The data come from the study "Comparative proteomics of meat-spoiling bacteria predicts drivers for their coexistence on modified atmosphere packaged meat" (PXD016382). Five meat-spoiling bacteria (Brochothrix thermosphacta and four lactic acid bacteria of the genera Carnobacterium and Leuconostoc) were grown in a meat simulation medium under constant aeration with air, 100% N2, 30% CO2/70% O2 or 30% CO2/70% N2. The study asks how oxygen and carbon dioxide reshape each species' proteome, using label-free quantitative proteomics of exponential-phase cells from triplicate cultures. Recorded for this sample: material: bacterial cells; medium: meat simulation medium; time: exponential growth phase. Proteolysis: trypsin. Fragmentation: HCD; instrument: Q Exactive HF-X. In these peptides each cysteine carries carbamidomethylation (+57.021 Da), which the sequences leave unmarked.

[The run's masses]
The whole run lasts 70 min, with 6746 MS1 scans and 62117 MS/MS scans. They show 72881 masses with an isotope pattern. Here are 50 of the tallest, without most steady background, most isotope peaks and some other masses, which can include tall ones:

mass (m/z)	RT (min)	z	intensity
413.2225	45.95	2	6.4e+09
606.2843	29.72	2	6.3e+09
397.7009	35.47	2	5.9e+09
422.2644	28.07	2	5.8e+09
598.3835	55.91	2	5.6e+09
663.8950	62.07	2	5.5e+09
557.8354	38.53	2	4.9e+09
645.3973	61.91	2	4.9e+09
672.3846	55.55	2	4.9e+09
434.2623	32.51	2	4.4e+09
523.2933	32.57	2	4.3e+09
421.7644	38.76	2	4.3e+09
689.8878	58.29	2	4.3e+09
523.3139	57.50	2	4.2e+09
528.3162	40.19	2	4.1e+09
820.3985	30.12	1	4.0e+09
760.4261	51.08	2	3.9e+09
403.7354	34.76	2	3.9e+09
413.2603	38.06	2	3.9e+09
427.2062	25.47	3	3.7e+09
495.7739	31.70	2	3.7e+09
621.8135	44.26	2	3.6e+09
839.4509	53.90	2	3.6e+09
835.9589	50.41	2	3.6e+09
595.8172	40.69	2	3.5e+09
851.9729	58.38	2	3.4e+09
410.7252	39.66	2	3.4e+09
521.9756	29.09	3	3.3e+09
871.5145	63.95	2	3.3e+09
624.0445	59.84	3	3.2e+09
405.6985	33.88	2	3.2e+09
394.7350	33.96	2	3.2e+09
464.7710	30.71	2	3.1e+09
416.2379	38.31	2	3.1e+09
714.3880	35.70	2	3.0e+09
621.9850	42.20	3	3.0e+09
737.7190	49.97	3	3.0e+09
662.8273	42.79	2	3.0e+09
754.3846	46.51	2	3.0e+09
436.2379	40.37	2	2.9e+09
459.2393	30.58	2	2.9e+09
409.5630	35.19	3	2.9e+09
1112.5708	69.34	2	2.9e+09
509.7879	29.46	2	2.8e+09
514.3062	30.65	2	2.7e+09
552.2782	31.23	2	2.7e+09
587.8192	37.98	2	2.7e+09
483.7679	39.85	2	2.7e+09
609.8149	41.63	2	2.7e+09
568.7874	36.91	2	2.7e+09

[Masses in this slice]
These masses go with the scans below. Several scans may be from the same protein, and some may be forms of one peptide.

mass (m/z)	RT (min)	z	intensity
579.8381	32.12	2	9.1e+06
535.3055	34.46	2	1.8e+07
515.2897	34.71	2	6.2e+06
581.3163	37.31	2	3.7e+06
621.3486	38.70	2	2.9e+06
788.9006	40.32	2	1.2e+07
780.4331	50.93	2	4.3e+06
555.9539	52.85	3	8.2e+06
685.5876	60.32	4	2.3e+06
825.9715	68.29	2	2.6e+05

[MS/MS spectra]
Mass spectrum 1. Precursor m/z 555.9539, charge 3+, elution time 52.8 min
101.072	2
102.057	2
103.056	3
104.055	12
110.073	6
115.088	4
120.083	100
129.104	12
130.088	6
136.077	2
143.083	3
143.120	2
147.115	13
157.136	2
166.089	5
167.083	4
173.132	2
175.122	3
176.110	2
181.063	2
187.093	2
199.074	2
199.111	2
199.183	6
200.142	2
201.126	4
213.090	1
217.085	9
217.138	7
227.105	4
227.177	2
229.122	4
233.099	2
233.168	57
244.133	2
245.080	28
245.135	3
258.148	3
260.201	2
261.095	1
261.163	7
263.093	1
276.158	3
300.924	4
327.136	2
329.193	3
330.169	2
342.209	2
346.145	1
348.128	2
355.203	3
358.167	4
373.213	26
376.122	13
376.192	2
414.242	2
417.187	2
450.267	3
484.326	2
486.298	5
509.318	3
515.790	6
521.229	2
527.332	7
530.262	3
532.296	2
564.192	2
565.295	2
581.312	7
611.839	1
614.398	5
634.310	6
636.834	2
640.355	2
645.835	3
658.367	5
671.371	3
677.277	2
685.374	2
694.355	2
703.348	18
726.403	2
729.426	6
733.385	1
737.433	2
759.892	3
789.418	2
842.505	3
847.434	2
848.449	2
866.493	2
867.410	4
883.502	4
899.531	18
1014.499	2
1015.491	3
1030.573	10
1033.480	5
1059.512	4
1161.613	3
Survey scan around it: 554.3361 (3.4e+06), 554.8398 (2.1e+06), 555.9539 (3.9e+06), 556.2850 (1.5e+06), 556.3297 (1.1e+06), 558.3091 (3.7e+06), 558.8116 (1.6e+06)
Fragment assignments: 147.115 -> y1 +K, 276.158 -> y2 +E, 373.213 -> y3 +P, 486.298 -> y4 +L, 614.398 -> y5 +K, 729.426 -> y6 +D, 842.505 -> y7 +L, 899.531 -> y8 +G, 450.267 -> y8(2+), 1030.573 -> y9 +M, 515.790 -> y9(2+), 1161.613 -> y10 +M, 581.312 -> y10(2+), 645.835 -> y11(2+) +E, 703.348 -> y12(2+) +D, 759.892 -> y13(2+) +I, 261.163 -> b2 +FI, 376.192 -> b3 +D, 129.104 -> y1-18, 130.088 -> y1-17, 258.148 -> y2-18, 355.203 -> y3-18, 636.834 -> y11-18(2+), 233.168 -> a2, 199.111 -> internal-PE-28, 201.126 -> internal-ID-28, 217.085 -> internal-DE-28, 227.105 -> internal-PE, 229.122 -> internal-ID, 233.099 -> internal-EM-28, 244.133 -> internal-DK, 245.080 -> internal-DE, 261.095 -> internal-EM, 263.093 -> internal-MM, 358.167 -> internal-IDE, 376.122 -> internal-DEM, 414.242 -> internal-GLDK, 417.187 -> internal-MGLD, 102.057 -> immonium E, 104.055 -> immonium M, 120.083 -> immonium F
Proposed sequence: FIDEMMGLDKLPEK (confidence 99%)
From: Probable cell division protein WhiA (whiA, A0A2R7ZY59)

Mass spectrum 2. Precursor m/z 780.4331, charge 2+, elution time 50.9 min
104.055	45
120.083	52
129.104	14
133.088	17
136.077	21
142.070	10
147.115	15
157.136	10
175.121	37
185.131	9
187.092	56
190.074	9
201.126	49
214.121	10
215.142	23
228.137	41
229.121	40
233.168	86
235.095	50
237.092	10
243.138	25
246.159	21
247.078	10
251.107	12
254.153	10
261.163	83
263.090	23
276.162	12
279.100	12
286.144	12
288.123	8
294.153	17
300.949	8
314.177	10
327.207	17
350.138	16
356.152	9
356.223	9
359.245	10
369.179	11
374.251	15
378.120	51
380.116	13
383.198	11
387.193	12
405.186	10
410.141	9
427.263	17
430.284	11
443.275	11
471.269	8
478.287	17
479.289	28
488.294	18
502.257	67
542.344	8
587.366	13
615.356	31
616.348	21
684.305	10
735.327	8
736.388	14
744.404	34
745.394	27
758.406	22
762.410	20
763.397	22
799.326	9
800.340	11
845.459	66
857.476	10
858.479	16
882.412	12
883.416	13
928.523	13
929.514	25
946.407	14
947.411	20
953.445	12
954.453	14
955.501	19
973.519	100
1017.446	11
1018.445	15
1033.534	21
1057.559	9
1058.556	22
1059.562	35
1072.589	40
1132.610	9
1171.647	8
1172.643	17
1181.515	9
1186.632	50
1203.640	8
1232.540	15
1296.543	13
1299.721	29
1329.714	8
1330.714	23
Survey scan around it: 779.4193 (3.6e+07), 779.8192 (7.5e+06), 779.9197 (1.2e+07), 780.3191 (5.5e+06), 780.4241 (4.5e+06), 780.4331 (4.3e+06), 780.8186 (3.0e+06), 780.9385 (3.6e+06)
Fragment assignments: 175.121 -> y1 +R, 246.159 -> y2 +A, 359.245 -> y3 +I, 430.284 -> y4 +A, 744.404 -> y7 +ENA, 845.459 -> y8 +T, 973.519 -> y9 +Q, 1072.589 -> y10 +V, 1186.632 -> y11 +N, 1299.721 -> y12 +L, 261.163 -> b2 +FI, 374.251 -> b3 +L, 488.294 -> b4 +N, 587.366 -> b5 +V, 1059.562 -> b9, 955.501 -> y9-18, 471.269 -> b4-17, 233.168 -> a2, 327.207 -> internal-LNV, 120.083 -> immonium F
Proposed sequence: FILNVQTENAAIAR (confidence 90%)
From: Probable cell division protein WhiA (whiA, A0A2R7ZY59)

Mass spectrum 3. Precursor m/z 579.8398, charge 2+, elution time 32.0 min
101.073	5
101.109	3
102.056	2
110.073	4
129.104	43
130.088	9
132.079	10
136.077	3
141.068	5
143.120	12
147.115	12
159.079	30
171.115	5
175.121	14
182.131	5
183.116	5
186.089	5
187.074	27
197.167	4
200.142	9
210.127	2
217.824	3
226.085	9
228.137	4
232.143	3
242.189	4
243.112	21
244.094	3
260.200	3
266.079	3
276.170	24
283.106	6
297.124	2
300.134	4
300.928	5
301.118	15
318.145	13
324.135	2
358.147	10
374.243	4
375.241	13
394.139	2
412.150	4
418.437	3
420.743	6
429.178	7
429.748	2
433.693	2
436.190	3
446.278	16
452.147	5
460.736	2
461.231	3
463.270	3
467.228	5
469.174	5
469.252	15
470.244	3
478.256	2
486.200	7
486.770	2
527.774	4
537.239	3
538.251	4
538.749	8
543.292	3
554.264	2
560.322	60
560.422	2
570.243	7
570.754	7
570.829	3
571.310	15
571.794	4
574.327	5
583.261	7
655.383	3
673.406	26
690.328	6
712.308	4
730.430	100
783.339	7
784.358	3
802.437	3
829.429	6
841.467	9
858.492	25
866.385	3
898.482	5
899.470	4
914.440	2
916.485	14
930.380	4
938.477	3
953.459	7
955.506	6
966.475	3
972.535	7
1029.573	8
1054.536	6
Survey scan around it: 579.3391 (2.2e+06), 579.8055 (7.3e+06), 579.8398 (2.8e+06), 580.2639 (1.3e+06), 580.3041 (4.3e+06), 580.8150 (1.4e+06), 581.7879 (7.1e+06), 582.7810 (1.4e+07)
Fragment assignments: 147.115 -> y1 +K, 260.200 -> y2 +L, 374.243 -> y3 +N, 574.327 -> y5 +AE, 802.437 -> y7 +EV, 916.485 -> y8 +N, 1029.573 -> y9 +L, 242.189 -> b2 +KL, 655.383 -> b6, 898.482 -> b8 +EN, 129.104 -> y1-18, 130.088 -> y1-17, 101.109 -> a1, 570.829 -> prec-17(2+), 102.056 -> immonium E
Proposed sequence: KLNEVAENLK picked at isotope +1 (confidence 90%)
From: Probable cell division protein WhiA (whiA, A0A2R7ZY59)

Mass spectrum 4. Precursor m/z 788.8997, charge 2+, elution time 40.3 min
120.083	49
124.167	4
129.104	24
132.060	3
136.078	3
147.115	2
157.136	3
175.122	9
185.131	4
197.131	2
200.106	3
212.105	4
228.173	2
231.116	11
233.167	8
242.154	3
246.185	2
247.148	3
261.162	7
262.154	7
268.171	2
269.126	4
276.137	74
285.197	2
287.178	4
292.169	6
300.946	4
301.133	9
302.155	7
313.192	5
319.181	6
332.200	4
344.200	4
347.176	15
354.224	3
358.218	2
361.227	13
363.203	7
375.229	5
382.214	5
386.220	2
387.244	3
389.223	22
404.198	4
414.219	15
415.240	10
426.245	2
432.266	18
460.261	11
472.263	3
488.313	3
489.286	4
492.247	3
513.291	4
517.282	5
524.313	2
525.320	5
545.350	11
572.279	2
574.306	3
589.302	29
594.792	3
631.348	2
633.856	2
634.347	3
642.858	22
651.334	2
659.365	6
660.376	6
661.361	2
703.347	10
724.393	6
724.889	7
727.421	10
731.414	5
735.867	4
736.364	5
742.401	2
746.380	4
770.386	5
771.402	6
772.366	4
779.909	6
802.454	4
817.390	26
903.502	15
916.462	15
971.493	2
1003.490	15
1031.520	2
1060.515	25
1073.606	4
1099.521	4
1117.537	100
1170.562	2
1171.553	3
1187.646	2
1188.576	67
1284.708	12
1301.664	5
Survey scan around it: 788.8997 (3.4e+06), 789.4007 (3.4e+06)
Fragment assignments: 175.122 -> y1 +R, 262.154 -> y2 +S, 363.203 -> y3 +T, 492.247 -> y4 +E, 589.302 -> y5 +P, 703.347 -> y6 +N, 817.390 -> y7 +N, 916.462 -> y8 +V, 1003.490 -> y9 +S, 1060.515 -> y10 +G, 1117.537 -> y11 +G, 1188.576 -> y12 +A, 594.792 -> y12(2+), 1301.664 -> y13 +L, 651.334 -> y13(2+), 276.137 -> b3 +GAF, 389.223 -> b4 +L, 460.261 -> b5 +A, 517.282 -> b6 +G, 574.306 -> b7 +G, 572.279 -> y5-17, 1099.521 -> y11-18, 1170.562 -> y12-18, 1171.553 -> y12-17, 742.401 -> b9-18, 361.227 -> a4, 432.266 -> a5, 489.286 -> a6, 157.136 -> internal-LA-28, 185.131 -> internal-LA, 212.105 -> internal-NP, 233.167 -> internal-FL-28, 242.154 -> internal-LAG, 261.162 -> internal-FL, 332.200 -> internal-AFL, 120.083 -> immonium F
Proposed sequence: GAFLAGGSVNNPETSR (confidence 99%)
From: Probable cell division protein WhiA (whiA, A0A2R7ZY59)

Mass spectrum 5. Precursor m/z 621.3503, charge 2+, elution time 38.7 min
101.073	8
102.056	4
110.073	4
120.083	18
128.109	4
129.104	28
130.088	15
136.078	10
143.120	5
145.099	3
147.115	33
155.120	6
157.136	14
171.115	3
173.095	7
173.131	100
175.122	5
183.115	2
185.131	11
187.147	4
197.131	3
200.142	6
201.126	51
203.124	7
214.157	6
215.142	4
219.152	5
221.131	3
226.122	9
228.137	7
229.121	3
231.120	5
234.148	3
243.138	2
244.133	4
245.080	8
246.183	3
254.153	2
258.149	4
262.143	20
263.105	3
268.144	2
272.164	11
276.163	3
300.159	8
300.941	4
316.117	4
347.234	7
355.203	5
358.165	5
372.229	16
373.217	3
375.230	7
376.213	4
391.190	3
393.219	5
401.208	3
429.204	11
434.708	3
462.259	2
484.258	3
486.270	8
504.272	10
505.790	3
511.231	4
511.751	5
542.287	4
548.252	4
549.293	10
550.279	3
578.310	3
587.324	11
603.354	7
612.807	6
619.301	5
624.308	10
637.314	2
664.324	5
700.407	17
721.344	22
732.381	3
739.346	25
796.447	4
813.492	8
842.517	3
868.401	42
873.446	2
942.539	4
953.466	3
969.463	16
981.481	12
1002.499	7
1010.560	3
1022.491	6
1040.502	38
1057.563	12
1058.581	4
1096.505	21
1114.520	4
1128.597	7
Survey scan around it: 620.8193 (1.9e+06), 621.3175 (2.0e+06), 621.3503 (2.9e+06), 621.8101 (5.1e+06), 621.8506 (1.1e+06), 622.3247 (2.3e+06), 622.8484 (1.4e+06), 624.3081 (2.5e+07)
Fragment assignments: 147.115 -> y1 +K, 372.229 -> y3 +PQ, 486.270 -> y4 +N, 587.324 -> y5 +T, 700.407 -> y6 +I, 813.492 -> y7 +I, 942.539 -> y8 +E, 1057.563 -> y9 +D, 1128.597 -> y10 +A, 185.131 -> b2 +IA, 300.159 -> b3 +D, 429.204 -> b4 +E, 542.287 -> b5 +I, 129.104 -> y1-18, 130.088 -> y1-17, 258.149 -> y2-17, 355.203 -> y3-17, 157.136 -> a2, 272.164 -> a3, 401.208 -> a4, 316.117 -> internal-ADE, 358.165 -> internal-DEI, 101.073 -> immonium Q, 102.056 -> immonium E
Proposed sequence: IADEIITNPQK (confidence 99%)
From: Probable cell division protein WhiA (whiA, A0A2R7ZY59)

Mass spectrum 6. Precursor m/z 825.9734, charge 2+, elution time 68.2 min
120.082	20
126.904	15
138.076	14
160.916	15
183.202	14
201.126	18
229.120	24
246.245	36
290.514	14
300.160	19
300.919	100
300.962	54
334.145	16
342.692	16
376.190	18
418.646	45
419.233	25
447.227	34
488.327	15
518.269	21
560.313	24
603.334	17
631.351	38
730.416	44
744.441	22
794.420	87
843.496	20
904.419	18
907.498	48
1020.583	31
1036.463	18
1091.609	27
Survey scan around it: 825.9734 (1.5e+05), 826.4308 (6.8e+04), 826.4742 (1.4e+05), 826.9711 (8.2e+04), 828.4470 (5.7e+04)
Fragment assignments: 794.420 -> y8, 907.498 -> y9 +I, 1020.583 -> y10 +L, 1091.609 -> y11 +A, 300.160 -> b3 +IAD, 447.227 -> b4 +F, 560.313 -> b5 +L, 631.351 -> b6 +A, 744.441 -> b7 +L, 730.416 -> y8-64, 843.496 -> y9-64, 419.233 -> a4, 334.145 -> internal-ADF, 376.190 -> internal-DFL, 120.082 -> immonium F
Proposed sequence: IADFLALIGATTGM(ox)LK (confidence 90%)
From: Probable cell division protein WhiA (whiA, A0A2R7ZY59)

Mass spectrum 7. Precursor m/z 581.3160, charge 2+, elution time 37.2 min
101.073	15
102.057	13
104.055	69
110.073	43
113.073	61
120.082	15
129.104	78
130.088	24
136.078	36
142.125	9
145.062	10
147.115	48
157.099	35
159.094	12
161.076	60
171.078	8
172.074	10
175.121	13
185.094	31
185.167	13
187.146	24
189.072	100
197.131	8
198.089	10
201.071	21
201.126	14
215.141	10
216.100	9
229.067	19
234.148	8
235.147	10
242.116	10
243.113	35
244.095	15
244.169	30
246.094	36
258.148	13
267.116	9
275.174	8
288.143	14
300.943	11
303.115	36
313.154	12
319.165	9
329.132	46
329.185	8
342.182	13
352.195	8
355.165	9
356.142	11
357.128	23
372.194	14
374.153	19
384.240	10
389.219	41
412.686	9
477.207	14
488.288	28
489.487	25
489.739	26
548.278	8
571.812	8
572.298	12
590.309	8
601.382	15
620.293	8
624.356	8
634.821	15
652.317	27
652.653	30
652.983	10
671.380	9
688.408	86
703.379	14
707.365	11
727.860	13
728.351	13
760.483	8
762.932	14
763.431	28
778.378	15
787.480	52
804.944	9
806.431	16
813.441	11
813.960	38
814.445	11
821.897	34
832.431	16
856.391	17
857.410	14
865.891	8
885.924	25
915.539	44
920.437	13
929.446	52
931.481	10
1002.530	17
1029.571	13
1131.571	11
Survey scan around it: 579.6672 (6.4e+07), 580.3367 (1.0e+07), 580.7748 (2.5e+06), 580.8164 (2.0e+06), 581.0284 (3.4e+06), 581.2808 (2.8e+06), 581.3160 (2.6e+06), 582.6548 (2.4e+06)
Fragment assignments: 147.115 -> y1 +K, 275.174 -> y2 +Q, 389.219 -> y3 +N, 488.288 -> y4 +V, 688.408 -> y6 +SL, 787.480 -> y7 +V, 915.539 -> y9 +GA, 1029.571 -> y10 +N, 246.094 -> b2 +MN, 303.115 -> b3 +G, 374.153 -> b4 +A, 129.104 -> y1-18, 130.088 -> y1-17, 258.148 -> y2-17, 372.194 -> y3-17, 671.380 -> y6-17, 229.067 -> b2-17, 356.142 -> b4-18, 357.128 -> b4-17, 571.812 -> prec-18(2+), 572.298 -> prec-17(2+), 243.113 -> internal-NGA, 342.182 -> internal-VNQ, 101.073 -> immonium Q, 104.055 -> immonium M
Proposed sequence: MNGAVSLVNQK picked at isotope +1 (confidence 99%)
From: Probable cell division protein WhiA (whiA, A0A2R7ZY59)

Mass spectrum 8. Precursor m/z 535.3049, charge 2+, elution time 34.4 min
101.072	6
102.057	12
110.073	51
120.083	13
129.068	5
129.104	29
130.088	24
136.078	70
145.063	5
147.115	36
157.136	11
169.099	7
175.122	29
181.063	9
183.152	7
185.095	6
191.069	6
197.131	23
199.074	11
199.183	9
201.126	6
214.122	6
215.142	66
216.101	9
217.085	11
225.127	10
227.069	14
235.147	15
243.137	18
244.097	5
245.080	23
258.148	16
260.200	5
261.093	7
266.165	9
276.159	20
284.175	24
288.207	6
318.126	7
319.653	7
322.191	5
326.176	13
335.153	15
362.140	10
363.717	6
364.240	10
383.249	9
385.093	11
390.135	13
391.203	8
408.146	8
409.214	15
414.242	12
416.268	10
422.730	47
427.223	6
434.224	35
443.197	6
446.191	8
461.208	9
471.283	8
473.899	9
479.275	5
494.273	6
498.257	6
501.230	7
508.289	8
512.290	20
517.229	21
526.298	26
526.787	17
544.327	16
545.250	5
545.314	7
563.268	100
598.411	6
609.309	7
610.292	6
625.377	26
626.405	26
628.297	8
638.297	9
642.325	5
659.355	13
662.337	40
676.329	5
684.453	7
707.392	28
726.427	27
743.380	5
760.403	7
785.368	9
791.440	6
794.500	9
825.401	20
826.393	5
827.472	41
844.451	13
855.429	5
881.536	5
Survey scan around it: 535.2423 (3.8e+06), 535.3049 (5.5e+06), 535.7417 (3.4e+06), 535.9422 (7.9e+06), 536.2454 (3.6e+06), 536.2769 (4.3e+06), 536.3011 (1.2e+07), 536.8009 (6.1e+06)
Fragment assignments: 147.115 -> y1 +K, 284.175 -> y2 +H, 383.249 -> y3 +V, 512.290 -> y4 +E, 625.377 -> y5 +L, 726.427 -> y6 +T, 363.717 -> y6(2+), 827.472 -> y7 +T, 414.242 -> y7(2+), 243.137 -> b2 +EL, 129.104 -> y1-18, 130.088 -> y1-17, 266.165 -> y2-18, 494.273 -> y4-18, 225.127 -> b2-18, 326.176 -> b3-18, 427.223 -> b4-18, 102.057 -> a1, 215.142 -> a2, 526.298 -> prec-18(2+), 526.787 -> prec-17(2+), 110.073 -> immonium H
Proposed sequence: ELTTLEVHK (confidence 99%)
From: Probable cell division protein WhiA (whiA, A0A2R7ZY59)

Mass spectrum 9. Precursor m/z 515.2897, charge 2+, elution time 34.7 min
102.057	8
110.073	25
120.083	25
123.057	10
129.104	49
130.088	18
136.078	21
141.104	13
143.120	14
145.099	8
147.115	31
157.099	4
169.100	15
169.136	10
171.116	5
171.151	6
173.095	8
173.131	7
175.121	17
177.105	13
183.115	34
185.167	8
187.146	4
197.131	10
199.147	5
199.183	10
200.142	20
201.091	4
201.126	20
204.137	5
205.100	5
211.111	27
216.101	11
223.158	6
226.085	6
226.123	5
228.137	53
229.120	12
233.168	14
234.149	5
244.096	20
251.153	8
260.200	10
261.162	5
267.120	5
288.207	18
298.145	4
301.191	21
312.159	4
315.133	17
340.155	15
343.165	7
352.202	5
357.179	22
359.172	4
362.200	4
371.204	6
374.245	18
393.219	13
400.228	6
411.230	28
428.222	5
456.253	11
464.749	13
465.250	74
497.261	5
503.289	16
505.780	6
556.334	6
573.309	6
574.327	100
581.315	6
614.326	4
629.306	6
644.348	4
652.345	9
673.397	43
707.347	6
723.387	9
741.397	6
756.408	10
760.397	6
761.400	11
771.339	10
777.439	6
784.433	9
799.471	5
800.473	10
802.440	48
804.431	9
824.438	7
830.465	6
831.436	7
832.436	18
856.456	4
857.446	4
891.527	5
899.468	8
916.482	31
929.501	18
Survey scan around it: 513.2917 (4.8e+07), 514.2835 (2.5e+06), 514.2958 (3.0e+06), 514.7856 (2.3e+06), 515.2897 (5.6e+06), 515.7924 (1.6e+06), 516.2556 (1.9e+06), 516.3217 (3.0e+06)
Fragment assignments: 147.115 -> y1 +K, 260.200 -> y2 +L, 374.245 -> y3 +N, 503.289 -> y4 +E, 574.327 -> y5 +A, 673.397 -> y6 +V, 802.440 -> y7 +E, 916.482 -> y8 +N, 228.137 -> b2 +LN, 357.179 -> b3 +E, 456.253 -> b4 +V, 129.104 -> y1-18, 130.088 -> y1-17, 784.433 -> y7-18, 211.111 -> b2-17, 340.155 -> b3-17, 200.142 -> a2, 315.133 -> internal-AEN, 343.165 -> internal-NEV, 428.222 -> internal-AENL, 102.057 -> immonium E
Proposed sequence: LNEVAENLK (confidence 99%)
From: Probable cell division protein WhiA (whiA, A0A2R7ZY59)

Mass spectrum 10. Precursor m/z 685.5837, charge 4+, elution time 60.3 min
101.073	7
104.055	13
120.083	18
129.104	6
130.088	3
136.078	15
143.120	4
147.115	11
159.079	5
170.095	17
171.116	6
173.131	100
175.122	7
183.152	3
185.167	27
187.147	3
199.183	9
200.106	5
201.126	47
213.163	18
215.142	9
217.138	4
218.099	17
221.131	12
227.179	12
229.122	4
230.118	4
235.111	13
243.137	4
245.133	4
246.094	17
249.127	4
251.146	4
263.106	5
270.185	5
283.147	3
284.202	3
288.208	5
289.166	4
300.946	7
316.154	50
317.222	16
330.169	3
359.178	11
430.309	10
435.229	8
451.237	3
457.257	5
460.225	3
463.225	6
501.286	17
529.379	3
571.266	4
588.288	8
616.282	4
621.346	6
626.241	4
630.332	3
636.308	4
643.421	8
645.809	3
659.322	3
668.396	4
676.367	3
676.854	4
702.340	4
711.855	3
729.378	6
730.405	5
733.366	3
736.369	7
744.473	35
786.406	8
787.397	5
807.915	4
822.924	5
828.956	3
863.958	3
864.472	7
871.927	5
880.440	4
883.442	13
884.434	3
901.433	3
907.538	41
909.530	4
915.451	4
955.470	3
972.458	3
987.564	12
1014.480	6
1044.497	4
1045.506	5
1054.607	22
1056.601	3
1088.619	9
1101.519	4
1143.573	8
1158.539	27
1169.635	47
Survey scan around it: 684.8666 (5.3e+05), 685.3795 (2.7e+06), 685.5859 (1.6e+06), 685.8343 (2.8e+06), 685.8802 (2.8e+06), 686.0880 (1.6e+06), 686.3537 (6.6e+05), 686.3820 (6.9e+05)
Fragment assignments: none made
Proposed sequence: none found

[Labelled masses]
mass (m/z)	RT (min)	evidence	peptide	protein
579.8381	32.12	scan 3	KLNEVAENLK picked at isotope +1	whiA
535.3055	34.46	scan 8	ELTTLEVHK	whiA
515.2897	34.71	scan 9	LNEVAENLK	whiA
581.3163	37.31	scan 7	MNGAVSLVNQK picked at isotope +1	whiA
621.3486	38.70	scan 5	IADEIITNPQK	whiA
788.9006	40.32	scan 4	GAFLAGGSVNNPETSR	whiA
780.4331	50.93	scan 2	FILNVQTENAAIAR	whiA
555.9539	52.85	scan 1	FIDEMMGLDKLPEK	whiA
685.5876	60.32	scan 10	unknown	-
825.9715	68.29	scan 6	IADFLALIGATTGM(ox)LK	whiA

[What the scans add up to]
- Scans 1, 2, 3, 4, 5, 6, 7, 8 and 9: 9 peptides of Probable cell division protein WhiA (whiA, A0A2R7ZY59). These scans cover residues 10-18, 31-55, 112-122, 129-144, 190-205, 246-259 and 298-307 of its 315 residues.